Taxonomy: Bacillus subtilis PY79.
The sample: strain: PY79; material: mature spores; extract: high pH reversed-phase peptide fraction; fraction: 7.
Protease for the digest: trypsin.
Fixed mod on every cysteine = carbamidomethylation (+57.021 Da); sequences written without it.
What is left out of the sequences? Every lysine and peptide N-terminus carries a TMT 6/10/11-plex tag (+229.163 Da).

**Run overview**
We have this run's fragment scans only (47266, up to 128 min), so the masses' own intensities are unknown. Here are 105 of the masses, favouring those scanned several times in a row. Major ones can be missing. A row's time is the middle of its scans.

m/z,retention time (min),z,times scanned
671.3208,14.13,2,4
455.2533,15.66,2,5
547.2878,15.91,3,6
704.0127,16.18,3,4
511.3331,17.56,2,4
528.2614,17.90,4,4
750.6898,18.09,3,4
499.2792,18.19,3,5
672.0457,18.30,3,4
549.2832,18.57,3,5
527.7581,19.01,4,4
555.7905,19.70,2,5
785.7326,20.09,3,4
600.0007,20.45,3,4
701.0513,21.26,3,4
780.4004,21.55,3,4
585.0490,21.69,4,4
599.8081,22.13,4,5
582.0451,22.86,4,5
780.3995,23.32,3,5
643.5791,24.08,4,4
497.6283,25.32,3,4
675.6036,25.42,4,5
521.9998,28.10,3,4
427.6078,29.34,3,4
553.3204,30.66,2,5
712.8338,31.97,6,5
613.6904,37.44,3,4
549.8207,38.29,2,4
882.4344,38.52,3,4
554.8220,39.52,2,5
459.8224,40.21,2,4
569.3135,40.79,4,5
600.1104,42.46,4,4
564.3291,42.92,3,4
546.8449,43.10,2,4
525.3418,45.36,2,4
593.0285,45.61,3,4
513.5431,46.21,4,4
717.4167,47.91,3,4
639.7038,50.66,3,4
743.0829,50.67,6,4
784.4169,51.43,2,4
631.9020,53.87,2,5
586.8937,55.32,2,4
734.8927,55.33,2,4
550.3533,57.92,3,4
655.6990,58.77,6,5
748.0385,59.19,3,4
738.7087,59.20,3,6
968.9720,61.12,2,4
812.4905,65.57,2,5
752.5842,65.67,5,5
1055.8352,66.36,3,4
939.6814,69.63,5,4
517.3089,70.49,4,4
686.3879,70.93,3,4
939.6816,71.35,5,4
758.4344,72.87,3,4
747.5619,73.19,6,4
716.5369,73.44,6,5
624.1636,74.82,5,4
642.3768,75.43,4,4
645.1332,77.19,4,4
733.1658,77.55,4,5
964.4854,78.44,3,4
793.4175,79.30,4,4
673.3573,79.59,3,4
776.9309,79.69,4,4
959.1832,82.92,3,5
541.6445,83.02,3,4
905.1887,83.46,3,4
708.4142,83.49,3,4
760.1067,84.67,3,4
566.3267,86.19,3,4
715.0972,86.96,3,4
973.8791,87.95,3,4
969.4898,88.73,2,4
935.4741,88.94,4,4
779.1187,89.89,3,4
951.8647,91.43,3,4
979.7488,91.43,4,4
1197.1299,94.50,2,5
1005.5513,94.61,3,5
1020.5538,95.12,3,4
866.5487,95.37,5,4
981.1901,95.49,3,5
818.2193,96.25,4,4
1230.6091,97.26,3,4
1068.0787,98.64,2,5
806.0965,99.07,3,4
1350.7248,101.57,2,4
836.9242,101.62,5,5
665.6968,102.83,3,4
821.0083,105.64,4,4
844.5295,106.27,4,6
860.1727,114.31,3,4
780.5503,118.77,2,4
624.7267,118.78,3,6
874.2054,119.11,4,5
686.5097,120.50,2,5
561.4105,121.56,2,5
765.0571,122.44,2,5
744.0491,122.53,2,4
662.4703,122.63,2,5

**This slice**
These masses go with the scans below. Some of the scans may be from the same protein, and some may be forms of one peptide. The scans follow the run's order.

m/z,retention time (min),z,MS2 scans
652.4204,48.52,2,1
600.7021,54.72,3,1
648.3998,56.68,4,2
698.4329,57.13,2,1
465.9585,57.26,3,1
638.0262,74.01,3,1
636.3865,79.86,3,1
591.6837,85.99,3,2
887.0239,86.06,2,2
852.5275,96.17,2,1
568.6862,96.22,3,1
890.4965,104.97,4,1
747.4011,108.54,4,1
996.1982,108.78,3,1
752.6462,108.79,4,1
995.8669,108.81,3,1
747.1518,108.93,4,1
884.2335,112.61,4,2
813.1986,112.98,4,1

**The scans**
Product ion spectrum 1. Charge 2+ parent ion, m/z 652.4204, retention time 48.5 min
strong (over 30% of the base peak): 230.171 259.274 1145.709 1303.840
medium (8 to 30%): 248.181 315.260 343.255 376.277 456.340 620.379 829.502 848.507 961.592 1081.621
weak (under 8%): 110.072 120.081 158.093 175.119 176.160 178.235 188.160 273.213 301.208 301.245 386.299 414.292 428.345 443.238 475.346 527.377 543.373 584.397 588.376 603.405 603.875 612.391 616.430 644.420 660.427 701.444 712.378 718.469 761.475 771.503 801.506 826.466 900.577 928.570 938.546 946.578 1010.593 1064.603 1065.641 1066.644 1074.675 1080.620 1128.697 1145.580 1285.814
Peaks accounted for: tag ion (230.171) | a1 (315.260) | b1 (343.255) | y1 (376.277) | a2 (428.345) | b2 (456.340) | y2 (475.346) | b3 (543.373) | y3 (603.405) | a4 (616.430) | b4 (644.420) | y4 (660.427) | b5 (701.444) | y5 (761.475) | a6 (801.506) | b6 (829.502) | y6 (848.507) | a7 (900.577) | b7 (928.570) | y7 (961.592) | precursor (1303.840)
Possible peptides:
#1 LISTGQVK (near certain)
Source protein: Surfactin synthase subunit 3 (srfAC, Q08787)

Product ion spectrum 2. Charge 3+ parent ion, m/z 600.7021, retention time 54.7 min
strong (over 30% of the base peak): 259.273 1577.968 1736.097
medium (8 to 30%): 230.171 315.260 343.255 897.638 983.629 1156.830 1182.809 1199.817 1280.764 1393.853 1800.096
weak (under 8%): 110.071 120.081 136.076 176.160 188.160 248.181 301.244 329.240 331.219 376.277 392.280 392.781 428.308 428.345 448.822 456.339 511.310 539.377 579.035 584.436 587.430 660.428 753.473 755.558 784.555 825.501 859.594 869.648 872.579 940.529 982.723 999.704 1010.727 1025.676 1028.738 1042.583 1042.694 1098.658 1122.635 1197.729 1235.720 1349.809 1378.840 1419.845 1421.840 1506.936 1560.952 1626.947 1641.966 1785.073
Peaks accounted for: imm. Y (136.076) | tag ion (230.171) | a1 (315.260) | b1 (343.255) | y1 (376.277) | a2 (428.345) | b2 (456.339) | b3-CH4SO (539.377) | b5-CH4SO (753.473) | y4 (983.629) | y5 (1098.658) | y6 (1197.729) | y7-CH4SO (1280.764) | y8-CH4SO (1393.853) | precursor (1800.096)
Possible peptides:
#1 IIM[+15.9949]VDSYKK (very likely)
Source protein: Surfactin synthase subunit 3 (srfAC, Q08787)

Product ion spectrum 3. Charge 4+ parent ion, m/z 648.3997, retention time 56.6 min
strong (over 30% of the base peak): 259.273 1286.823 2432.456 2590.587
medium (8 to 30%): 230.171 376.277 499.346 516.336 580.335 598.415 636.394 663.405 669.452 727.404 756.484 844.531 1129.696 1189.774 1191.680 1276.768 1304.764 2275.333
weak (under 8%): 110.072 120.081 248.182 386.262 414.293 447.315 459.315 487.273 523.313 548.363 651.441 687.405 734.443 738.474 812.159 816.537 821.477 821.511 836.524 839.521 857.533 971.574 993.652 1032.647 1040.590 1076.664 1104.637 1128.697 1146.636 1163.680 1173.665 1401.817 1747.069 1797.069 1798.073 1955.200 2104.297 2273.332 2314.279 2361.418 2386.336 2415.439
Peaks accounted for: tag ion (230.171) | y1 (376.277) | b2 (487.273) | y3 (636.394) | internal PPVK (651.441) | a3 (816.537) | b3 (844.531) | y4 (993.652) | a6 (1163.680) | b6-H2O (1173.665) | y6 (1189.774) | b6 (1191.680) | a7 (1276.768) | y7 (1286.823) | b7 (1304.764) | b8 (1401.817) | y11 (1747.069) | b11 (1955.200) | precursor (2590.587)
Possible peptides:
#1 EQKPYSLPPVKPYK (near certain)
Source protein: Surfactin synthase subunit 3 (srfAC, Q08787)

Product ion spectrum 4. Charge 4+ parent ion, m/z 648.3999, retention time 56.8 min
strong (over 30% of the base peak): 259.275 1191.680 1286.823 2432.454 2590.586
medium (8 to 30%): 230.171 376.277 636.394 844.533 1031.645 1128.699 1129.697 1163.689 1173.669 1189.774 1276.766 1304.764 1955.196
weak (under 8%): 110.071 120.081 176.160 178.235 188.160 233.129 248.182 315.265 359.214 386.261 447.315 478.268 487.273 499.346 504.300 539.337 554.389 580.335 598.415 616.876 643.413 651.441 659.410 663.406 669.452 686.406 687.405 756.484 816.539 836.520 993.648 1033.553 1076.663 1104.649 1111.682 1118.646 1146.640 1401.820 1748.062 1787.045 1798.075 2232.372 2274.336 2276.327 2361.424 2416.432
Same precursor as scan 3 and at about the same time. Shared peaks include scan 3's b7, b8, b11, y1, y3, y4, y6 and y7.
Peaks accounted for: tag ion (230.171) | b1 (359.214) | y1 (376.277) | b2 (487.273) | y2 (539.337) | internal PVK (554.389) | y3 (636.394) | internal PPVK (651.441) | a3 (816.539) | b3 (844.533) | y4 (993.648) | b5 (1104.649) | a6 (1163.689) | b6-H2O (1173.669) | y6 (1189.774) | b6 (1191.680) | a7 (1276.766) | y7 (1286.823) | b7 (1304.764) | b8 (1401.820) | b11 (1955.196) | y13 (2232.372) | precursor (2590.586)
Possible peptides:
#1 EQKPYSLPPVKPYK (near certain)
Source protein: Surfactin synthase subunit 3 (srfAC, Q08787)

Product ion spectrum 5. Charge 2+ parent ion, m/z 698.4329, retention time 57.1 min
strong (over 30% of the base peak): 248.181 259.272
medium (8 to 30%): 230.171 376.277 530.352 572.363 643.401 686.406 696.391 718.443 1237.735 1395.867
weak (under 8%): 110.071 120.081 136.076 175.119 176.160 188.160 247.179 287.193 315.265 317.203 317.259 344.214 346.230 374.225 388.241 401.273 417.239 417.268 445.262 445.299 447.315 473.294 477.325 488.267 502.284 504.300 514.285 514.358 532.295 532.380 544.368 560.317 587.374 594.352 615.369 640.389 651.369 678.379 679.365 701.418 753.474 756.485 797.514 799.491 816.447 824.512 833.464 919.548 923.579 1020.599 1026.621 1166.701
Peaks accounted for: imm. Y (136.076) | tag ion (230.171) | b1 (287.193) | a2 (346.230) | b2 (374.225) | y1 (376.277) | a3 (445.299) | b3 (473.294) | y2 (477.325) | a4 (544.368) | b4 (572.363) | y3 (640.389) | b5 (643.401) | y4 (753.474) | b6 (756.485) | y5 (824.512) | b7 (919.548) | y6 (923.579) | b8 (1020.599) | precursor (1395.867)
Possible peptides:
#1 GSVVALYTK (near certain)
Source protein: Surfactin synthase subunit 3 (srfAC, Q08787)

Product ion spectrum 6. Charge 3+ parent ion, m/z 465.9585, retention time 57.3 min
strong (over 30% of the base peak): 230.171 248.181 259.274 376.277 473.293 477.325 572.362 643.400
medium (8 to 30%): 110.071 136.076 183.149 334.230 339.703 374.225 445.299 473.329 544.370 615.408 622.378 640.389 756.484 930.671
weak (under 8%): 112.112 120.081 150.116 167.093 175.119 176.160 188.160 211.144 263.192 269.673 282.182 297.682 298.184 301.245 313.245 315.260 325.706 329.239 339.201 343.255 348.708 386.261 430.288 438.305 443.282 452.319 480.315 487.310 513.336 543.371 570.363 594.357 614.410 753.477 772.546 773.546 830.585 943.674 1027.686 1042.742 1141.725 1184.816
Same neutral mass as scan 5, at another charge and at about the same time. Recurring here: that scan's b3, b4, b5, b6, y1, y2, y3 and y4.
Peaks accounted for: imm. Y (136.076) | tag ion (230.171) | b2 (374.225) | y1 (376.277) | a3 (445.299) | b3 (473.293) | y2 (477.325) | a4 (544.370) | b4 (572.362) | a5 (615.408) | y3-H2O (622.378) | y3 (640.389) | b5 (643.400) | y4 (753.477) | b6 (756.484)
Possible peptides:
#1 GSVVALYTK (near certain)
Source protein: Surfactin synthase subunit 3 (srfAC, Q08787)

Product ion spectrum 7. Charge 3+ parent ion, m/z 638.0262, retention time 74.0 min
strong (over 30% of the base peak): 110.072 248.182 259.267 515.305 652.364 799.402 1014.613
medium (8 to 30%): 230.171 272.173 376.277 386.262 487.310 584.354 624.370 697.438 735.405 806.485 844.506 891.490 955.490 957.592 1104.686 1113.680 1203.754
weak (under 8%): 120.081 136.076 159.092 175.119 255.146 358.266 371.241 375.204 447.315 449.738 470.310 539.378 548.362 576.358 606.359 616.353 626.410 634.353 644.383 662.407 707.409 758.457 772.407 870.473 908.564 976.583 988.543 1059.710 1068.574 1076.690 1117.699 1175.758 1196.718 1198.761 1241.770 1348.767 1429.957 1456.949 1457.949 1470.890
Peaks accounted for: imm. H (110.072) | imm. F (120.081) | y1 (175.119) | tag ion (230.171) | y2-NH3 (255.146) | y2 (272.173) | a2 (358.266) | y3 (371.241) | internal FIN (375.204) | b2 (386.262) | b6++ (449.738) | y4 (470.310) | a3 (487.310) | b3 (515.305) | y5 (584.354) | a4 (624.370) | b4-H2O (634.353) | b4 (652.364) | y6 (697.438) | b5-CH4SO (735.405) | b5 (799.402) | y7 (844.506) | b7-CH4SO (891.490) | b7 (955.490) | y8 (957.592) | y9 (1014.613) | b8 (1068.574) | y10 (1113.680) | y11-CH4SO (1196.718)
Possible peptides:
#1 GVEHM[+15.9949]VGLFINVVPR (near certain)
Source protein: Surfactin synthase subunit 3 (srfAC, Q08787)

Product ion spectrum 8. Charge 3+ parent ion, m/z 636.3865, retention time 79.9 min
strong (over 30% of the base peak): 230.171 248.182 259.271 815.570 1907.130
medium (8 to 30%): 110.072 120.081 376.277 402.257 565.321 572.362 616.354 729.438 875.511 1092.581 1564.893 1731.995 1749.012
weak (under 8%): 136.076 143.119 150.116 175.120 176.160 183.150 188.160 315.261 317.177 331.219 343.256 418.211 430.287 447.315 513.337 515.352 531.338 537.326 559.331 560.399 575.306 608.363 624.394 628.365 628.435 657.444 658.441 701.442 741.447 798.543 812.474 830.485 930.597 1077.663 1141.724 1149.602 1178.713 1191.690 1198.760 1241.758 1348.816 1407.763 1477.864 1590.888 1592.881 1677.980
Peaks accounted for: imm. F (120.081) | y1 (175.120) | tag ion (230.171) | a1 (315.261) | b1 (343.256) | b2 (430.287) | y2-NH3 (515.352) | a3 (531.338) | b3 (559.331) | b4 (616.354) | y3-NH3 (628.435) | a5 (701.442) | b5 (729.438) | y5-NH3 (798.543) | b6-H2O (812.474) | y5 (815.570) | b6 (830.485) | y6 (930.597) | y7 (1077.663) | b8 (1092.581) | b9 (1149.602) | y8 (1178.713) | y10 (1348.816) | y11 (1477.864) | y12 (1564.893)
Possible peptides:
#1 LSEGITFN[+0.9840]GLLKR (near certain)
Source protein: Surfactin synthase subunit 3 (srfAC, Q08787)

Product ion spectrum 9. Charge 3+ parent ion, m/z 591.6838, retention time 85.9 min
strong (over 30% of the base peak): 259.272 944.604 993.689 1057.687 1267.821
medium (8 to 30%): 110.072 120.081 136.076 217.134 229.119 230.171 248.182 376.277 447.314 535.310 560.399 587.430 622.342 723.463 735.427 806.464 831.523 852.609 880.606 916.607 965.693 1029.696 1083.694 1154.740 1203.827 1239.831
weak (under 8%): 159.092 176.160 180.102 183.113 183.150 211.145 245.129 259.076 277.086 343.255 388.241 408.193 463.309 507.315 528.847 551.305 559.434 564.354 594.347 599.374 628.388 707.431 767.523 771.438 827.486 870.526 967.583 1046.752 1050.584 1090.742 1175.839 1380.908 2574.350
Peaks accounted for: imm. F (120.081) | imm. Y (136.076) | tag ion (230.171) | y1 (376.277) | internal PFY (408.193) | y2 (447.314) | b3 (551.305) | y3 (560.399) | a4 (594.347) | b4 (622.342) | a5 (707.431) | y4 (723.463) | b5 (735.427) | b6 (806.464) | y5 (870.526) | y6 (967.583) | b8 (1050.584)
Possible peptides:
#1 YGTALAPFYLAK (near certain)
Source protein: Methylthioribose-1-phosphate isomerase (mtnA, O31662)

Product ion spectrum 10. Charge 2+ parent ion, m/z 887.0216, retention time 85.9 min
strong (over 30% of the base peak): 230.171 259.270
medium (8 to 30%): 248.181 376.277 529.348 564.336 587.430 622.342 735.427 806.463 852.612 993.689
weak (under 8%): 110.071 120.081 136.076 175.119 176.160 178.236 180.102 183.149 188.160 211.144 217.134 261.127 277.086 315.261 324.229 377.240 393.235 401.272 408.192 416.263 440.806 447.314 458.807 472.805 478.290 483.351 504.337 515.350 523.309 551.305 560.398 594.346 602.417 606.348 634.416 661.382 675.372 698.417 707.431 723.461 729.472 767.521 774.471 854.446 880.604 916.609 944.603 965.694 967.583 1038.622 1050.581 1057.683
The same neutral mass as scan 9, at another charge and at about the same time. The peaks in common include that scan's b5, b6, b8, y1, y2, y3, y4 and y6.
Peaks accounted for: imm. F (120.081) | imm. Y (136.076) | tag ion (230.171) | y1 (376.277) | b1 (393.235) | internal PFY (408.192) | y2 (447.314) | a3 (523.309) | b3 (551.305) | y3 (560.398) | a4 (594.346) | b4 (622.342) | a5 (707.431) | y4 (723.461) | b5 (735.427) | b6 (806.463) | y6 (967.583) | y7 (1038.622) | b8 (1050.581)
Possible peptides:
#1 YGTALAPFYLAK (near certain)
Source protein: Methylthioribose-1-phosphate isomerase (mtnA, O31662)

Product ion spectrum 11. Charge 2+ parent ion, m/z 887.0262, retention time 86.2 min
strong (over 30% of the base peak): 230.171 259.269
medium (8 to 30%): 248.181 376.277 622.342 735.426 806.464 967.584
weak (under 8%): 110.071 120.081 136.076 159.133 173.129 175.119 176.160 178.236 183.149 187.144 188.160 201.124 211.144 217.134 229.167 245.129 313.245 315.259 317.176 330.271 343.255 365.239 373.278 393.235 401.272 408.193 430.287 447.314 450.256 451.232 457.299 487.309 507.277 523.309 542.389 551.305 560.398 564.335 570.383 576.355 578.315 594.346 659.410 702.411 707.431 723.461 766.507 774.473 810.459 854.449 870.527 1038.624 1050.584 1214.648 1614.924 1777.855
Same neutral mass as scan 9, at another charge and at about the same time. The peaks in common include scan 9's b6, b8, y1, y2, y3, y4, y5 and y6.
Peaks accounted for: imm. F (120.081) | imm. Y (136.076) | tag ion (230.171) | a1 (365.239) | y1 (376.277) | b1 (393.235) | internal PFY (408.193) | y2-NH3 (430.287) | y2 (447.314) | b2 (450.256) | a3 (523.309) | y3-H2O (542.389) | b3 (551.305) | y3 (560.398) | y8++ (576.355) | a4 (594.346) | b4 (622.342) | a5 (707.431) | y4 (723.461) | b5 (735.426) | b6 (806.464) | y5 (870.527) | y6 (967.584) | y7 (1038.624) | b8 (1050.584)
Possible peptides:
#1 YGTALAPFYLAK (very likely)
Source protein: Methylthioribose-1-phosphate isomerase (mtnA, O31662)

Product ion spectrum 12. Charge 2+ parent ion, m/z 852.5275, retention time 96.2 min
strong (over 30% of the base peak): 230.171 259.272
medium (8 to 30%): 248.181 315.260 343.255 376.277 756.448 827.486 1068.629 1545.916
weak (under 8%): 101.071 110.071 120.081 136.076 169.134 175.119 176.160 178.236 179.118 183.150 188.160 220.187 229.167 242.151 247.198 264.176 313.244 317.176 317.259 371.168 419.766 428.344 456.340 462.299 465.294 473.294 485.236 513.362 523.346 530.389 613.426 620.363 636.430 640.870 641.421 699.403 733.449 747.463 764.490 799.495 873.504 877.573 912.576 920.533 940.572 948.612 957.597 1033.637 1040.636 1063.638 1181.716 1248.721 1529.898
Peaks accounted for: imm. Q (101.071) | imm. F (120.081) | tag ion (230.171) | a1 (315.260) | b1 (343.255) | y1 (376.277) | a2 (428.344) | b2 (456.340) | b3 (513.362) | y2 (523.346) | a4 (613.426) | y3 (636.430) | b4 (641.421) | y4-NH3 (747.463) | b5 (756.448) | y4 (764.490) | a6 (799.495) | b6 (827.486) | y5 (877.573) | a7 (912.576) | b7 (940.572) | y6 (948.612) | a8 (1040.636) | y7 (1063.638) | b8 (1068.629) | b9 (1181.716) | y9 (1248.721)
Possible peptides:
#1 LIGQN[+0.9840]ALQLFK (near certain)
Source protein: Methylthioribose-1-phosphate isomerase (mtnA, O31662)

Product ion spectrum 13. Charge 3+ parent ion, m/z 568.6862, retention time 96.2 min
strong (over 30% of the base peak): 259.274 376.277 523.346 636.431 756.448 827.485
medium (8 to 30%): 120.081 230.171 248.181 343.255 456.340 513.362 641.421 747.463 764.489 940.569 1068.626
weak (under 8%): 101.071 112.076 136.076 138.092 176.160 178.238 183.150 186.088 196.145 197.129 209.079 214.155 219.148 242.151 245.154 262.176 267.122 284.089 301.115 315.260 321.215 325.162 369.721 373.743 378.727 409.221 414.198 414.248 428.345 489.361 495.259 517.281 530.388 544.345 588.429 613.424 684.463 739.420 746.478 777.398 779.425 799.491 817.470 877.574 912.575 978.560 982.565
Same neutral mass as scan 12, in a different charge state and at about the same time. The peaks in common include that scan's b6, b7, b8, y1, y2, y3, y4 and y5.
Peaks accounted for: imm. Q (101.071) | imm. F (120.081) | internal GQ (186.088) | internal LQ-CO (214.155) | tag ion (230.171) | internal LQ (242.151) | y2++ (262.176) | internal GQN[+0.9840] (301.115) | a1 (315.260) | b1 (343.255) | y1 (376.277) | internal IGQN[+0.9840] (414.198) | a2 (428.345) | b2 (456.340) | b3 (513.362) | y2 (523.346) | a4 (613.424) | y3 (636.431) | b4 (641.421) | b5-NH3 (739.420) | y4-H2O (746.478) | y4-NH3 (747.463) | b5 (756.448) | y4 (764.489) | a6 (799.491) | b6 (827.485) | y5 (877.574) | a7 (912.575) | b7 (940.569) | b8 (1068.626)
Possible peptides:
#1 LIGQN[+0.9840]ALQLFK (near certain)
Source protein: Methylthioribose-1-phosphate isomerase (mtnA, O31662)

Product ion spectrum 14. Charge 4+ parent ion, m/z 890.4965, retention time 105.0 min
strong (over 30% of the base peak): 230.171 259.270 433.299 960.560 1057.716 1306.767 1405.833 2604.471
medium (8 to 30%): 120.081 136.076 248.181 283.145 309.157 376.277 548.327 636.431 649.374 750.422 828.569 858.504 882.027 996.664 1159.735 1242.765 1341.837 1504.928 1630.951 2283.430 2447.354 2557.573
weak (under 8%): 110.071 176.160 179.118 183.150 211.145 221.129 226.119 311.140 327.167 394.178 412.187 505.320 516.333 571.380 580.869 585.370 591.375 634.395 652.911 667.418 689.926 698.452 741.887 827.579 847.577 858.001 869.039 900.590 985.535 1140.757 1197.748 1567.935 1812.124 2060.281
Peaks accounted for: imm. F (120.081) | imm. Y (136.076) | internal LP-CO (183.150) | internal LP (211.145) | internal PQ (226.119) | tag ion (230.171) | internal PQT-H2O (309.157) | internal PQT (327.167) | y1 (376.277) | y2 (433.299) | y3 (548.327) | y4 (649.374) | y5 (750.422) | b3 (828.569) | y7 (960.560) | b5 (996.664) | b6 (1159.735) | b7-CH4SO (1242.765) | b7 (1306.767) | b8-CH4SO (1341.837) | b8 (1405.833) | b10 (1630.951)
Possible peptides:
#1 KQLPAYM[+15.9949]VPQTFTFLDELPLTTN[+0.9840]GK as its M+2 isotope (very likely)
Source protein: Surfactin synthase subunit 3 (srfAC, Q08787)

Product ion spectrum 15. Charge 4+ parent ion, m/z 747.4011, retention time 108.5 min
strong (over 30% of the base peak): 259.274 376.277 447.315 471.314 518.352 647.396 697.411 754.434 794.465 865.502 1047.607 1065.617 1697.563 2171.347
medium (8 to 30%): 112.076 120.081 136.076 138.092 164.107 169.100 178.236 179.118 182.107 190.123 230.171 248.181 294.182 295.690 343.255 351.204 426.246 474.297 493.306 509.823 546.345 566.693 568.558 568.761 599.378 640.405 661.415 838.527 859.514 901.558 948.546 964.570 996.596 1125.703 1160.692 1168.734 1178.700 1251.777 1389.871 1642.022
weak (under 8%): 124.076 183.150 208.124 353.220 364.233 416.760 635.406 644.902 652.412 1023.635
Peaks accounted for: imm. F (120.081) | imm. Y (136.076) | tag ion (230.171) | b1 (343.255) | y1 (376.277) | y2 (447.315) | b2 (471.314) | y3 (518.352) | y4 (647.396) | b4 (697.411) | b5 (754.434) | y5 (794.465) | y6 (865.502) | b7 (964.570) | b8-H2O (1047.607) | b8 (1065.617) | b9-H2O (1160.692) | b9 (1178.700)
Possible peptides:
#1 LQPEGPLTLFGYSAGCSLAFEAAK as its M+1 isotope (near certain)
Source protein: Surfactin synthase subunit 3 (srfAC, Q08787)

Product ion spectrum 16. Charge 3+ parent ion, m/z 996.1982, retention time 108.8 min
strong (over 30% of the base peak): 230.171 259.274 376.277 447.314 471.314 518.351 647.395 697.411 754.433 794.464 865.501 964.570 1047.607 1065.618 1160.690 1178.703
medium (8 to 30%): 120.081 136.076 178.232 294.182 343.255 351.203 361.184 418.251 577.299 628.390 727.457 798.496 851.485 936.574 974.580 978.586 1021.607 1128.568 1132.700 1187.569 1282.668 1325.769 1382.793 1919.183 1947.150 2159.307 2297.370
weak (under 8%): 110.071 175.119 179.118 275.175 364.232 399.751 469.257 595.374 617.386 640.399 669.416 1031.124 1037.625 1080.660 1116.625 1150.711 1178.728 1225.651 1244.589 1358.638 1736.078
Peaks accounted for: imm. F (120.081) | imm. Y (136.076) | tag ion (230.171) | b1 (343.255) | y1 (376.277) | y2 (447.314) | b2 (471.314) | y3 (518.351) | y4 (647.395) | a4 (669.416) | b4 (697.411) | b5 (754.433) | y5 (794.464) | b6 (851.485) | y6 (865.501) | a7 (936.574) | b7 (964.570) | y7 (978.586) | a8 (1037.625) | b8-H2O (1047.607) | b8 (1065.618) | a9 (1150.711) | b9-H2O (1160.690) | b9 (1178.703) | y9 (1225.651) | y10 (1282.668) | b10 (1325.769) | b11 (1382.793)
Possible peptides:
#1 LQPEGPLTLFGYSAGCSLAFEAAK as its M+1 isotope (very likely)
Source protein: Surfactin synthase subunit 3 (srfAC, Q08787)

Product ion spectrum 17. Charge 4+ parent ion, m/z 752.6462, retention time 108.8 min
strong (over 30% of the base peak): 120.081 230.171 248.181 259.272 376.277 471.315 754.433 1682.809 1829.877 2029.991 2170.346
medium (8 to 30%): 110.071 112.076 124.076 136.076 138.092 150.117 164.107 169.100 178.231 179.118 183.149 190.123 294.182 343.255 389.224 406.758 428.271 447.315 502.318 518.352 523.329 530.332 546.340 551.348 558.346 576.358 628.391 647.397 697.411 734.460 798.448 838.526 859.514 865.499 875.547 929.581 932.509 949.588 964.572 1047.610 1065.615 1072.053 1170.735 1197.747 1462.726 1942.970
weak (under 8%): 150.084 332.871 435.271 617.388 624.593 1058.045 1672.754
Peaks accounted for: nothing assigned
Possible peptides: no peptide assigned

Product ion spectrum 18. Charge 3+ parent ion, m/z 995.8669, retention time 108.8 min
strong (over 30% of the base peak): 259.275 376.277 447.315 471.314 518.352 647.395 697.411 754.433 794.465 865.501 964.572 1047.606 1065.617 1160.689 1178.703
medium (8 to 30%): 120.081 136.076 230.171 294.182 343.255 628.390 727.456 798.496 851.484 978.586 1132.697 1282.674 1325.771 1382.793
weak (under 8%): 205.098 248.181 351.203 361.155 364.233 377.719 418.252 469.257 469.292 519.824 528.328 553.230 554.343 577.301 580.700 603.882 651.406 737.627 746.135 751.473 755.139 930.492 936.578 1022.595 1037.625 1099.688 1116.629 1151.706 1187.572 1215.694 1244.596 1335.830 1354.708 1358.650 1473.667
Peaks accounted for: imm. F (120.081) | imm. Y (136.076) | internal FG (205.098) | tag ion (230.171) | b1 (343.255) | internal CSL (361.155) | y1 (376.277) | y2 (447.315) | b2 (471.314) | y3 (518.352) | y4 (647.395) | b4 (697.411) | b5 (754.433) | y5 (794.465) | b6 (851.484) | y6 (865.501) | a7 (936.578) | b7 (964.572) | y7 (978.586) | a8 (1037.625) | b8-H2O (1047.606) | b8 (1065.617) | b9-H2O (1160.689) | b9 (1178.703) | y10 (1282.674) | b10 (1325.771) | b11 (1382.793)
Possible peptides:
#1 LQPEGPLTLFGYSAGCSLAFEAAK (very likely)
Source protein: Surfactin synthase subunit 3 (srfAC, Q08787)

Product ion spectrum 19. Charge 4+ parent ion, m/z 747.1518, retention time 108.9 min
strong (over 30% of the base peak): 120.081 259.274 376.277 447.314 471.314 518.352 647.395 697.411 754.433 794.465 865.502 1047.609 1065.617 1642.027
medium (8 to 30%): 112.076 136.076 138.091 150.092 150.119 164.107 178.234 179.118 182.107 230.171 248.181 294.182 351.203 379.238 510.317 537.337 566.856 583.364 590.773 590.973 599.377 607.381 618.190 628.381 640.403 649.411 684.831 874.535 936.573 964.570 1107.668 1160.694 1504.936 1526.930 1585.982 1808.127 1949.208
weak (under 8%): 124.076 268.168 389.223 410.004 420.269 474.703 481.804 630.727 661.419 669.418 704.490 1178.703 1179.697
Same neutral mass as scan 18, in a different charge state and at about the same time. Recurring here: that scan's b8, b9, y1, y2, y3, y4, y5 and y6.
Peaks accounted for: imm. F (120.081) | imm. Y (136.076) | tag ion (230.171) | internal GPL (268.168) | y1 (376.277) | y5-NH3++ (389.223) | y2 (447.314) | b2 (471.314) | y3 (518.352) | y4 (647.395) | a4 (669.418) | b4 (697.411) | b5 (754.433) | y5 (794.465) | y6 (865.502) | a7 (936.573) | b7 (964.570) | b8-H2O (1047.609) | b8 (1065.617) | b9-H2O (1160.694) | b9 (1178.703) | b9 iso1 (1179.697)
Possible peptides:
#1 LQPEGPLTLFGYSAGCSLAFEAAK (near certain)
Source protein: Surfactin synthase subunit 3 (srfAC, Q08787)

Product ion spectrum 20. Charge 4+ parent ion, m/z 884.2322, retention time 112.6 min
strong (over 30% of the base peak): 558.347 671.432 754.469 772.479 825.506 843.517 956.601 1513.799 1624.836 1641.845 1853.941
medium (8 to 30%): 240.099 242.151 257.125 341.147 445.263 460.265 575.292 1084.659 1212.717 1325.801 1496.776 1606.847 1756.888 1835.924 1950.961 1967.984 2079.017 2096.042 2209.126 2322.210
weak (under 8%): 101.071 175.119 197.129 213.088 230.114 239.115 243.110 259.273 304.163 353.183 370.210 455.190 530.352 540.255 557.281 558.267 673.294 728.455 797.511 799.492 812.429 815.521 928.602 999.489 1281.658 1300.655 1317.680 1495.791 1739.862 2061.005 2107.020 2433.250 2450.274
Peaks accounted for: imm. Q (101.071) | y1 (175.119) | internal PV (197.129) | internal PD (213.088) | internal QL (242.151) | internal QN (243.110) | internal QQ (257.125) | y2 (304.163) | internal PDQ (341.147) | internal IQQ (370.210) | b2 (445.263) | internal QNPD (455.190) | y3 (460.265) | a3 (530.352) | y4-H2O (557.281) | y4-NH3 (558.267) | b3 (558.347) | y4 (575.292) | b4 (671.432) | y5-NH3 (673.294) | b5-H2O (754.469) | b5 (772.479) | y14-H2O++ (812.429) | a6 (815.521) | b6-H2O (825.506) | b6 (843.517) | a7 (928.602) | b7 (956.601) | y8-NH3 (999.489) | b8 (1084.659) | b9 (1212.717) | y11-NH3 (1300.655) | y11 (1317.680) | b10 (1325.801) | y13-H2O (1495.791) | y13-NH3 (1496.776) | y13 (1513.799) | y14-NH3 (1624.836) | y15-NH3 (1739.862) | y15 (1756.888) | y16-H2O (1835.924) | y16 (1853.941) | y17-NH3 (1950.961) | y17 (1967.984) | y18-NH3 (2079.017) | y18 (2096.042) | y19 (2209.126) | y20 (2322.210) | y21-NH3 (2433.250) | y21 (2450.274)
Possible peptides:
#1 SQLLTAIQQLIQNPDQPVSTINLVDDRER (near certain)
Source protein: Surfactin synthase subunit 3 (srfAC, Q08787)

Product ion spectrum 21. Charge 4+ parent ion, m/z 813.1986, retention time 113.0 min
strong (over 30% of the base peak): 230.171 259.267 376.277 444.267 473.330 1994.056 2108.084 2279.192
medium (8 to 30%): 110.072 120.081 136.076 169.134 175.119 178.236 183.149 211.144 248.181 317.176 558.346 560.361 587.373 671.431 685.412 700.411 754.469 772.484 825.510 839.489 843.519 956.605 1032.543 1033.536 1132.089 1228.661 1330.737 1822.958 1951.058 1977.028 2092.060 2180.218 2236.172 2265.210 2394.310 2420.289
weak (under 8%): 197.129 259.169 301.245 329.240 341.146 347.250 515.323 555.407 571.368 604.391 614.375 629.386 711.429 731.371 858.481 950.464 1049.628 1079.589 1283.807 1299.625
Peaks accounted for: y1 (175.119) | tag ion (230.171) | b3 (558.346) | b4 (671.431) | y6 (731.371) | b5-H2O (754.469) | b5 (772.484) | b6-H2O (825.510) | b6 (843.519) | b7 (956.605) | y9 (1032.543) | y11 (1228.661)
Possible peptides:
#1 SQLLTAIQQLIQNPDQPVSTINLVDDR as its M+1 isotope (very likely)
Source protein: Surfactin synthase subunit 3 (srfAC, Q08787)

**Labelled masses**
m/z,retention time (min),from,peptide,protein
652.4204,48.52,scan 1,LISTGQVK,srfAC
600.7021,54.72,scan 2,IIM[+15.9949]VDSYKK,srfAC
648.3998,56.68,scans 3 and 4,EQKPYSLPPVKPYK,srfAC
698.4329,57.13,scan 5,GSVVALYTK,srfAC
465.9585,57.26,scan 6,GSVVALYTK,srfAC
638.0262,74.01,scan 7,GVEHM[+15.9949]VGLFINVVPR,srfAC
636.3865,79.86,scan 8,LSEGITFN[+0.9840]GLLKR,srfAC
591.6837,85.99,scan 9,YGTALAPFYLAK,mtnA
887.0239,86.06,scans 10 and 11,YGTALAPFYLAK,mtnA
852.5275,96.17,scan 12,LIGQN[+0.9840]ALQLFK,mtnA
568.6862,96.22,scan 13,LIGQN[+0.9840]ALQLFK,mtnA
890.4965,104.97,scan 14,KQLPAYM[+15.9949]VPQTFTFLDELPLTTN[+0.9840]GK as its M+2 isotope,srfAC
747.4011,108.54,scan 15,LQPEGPLTLFGYSAGCSLAFEAAK as its M+1 isotope,srfAC
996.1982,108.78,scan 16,LQPEGPLTLFGYSAGCSLAFEAAK as its M+1 isotope,srfAC
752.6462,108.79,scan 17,no label,-
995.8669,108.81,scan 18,LQPEGPLTLFGYSAGCSLAFEAAK,srfAC
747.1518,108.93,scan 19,LQPEGPLTLFGYSAGCSLAFEAAK,srfAC
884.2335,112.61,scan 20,SQLLTAIQQLIQNPDQPVSTINLVDDRER,srfAC
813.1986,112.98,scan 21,SQLLTAIQQLIQNPDQPVSTINLVDDR as its M+1 isotope,srfAC

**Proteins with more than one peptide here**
- Scans 1, 2, 3, 4, 5, 6, 7, 8, 14, 15, 16, 18, 19, 20 and 21: 10 peptides of Surfactin synthase subunit 3 (srfAC, Q08787). These scans cover residues 171-184, 290-304, 308-320, 419-447, 514-522, 924-948, 1108-1131, 1143-1151 and 1202-1209 of its 1275 residues.
- Scans 9, 10, 11, 12 and 13: 2 peptides of Methylthioribose-1-phosphate isomerase (mtnA, O31662). These scans cover residues 141-151 and 170-181 of its 353 residues.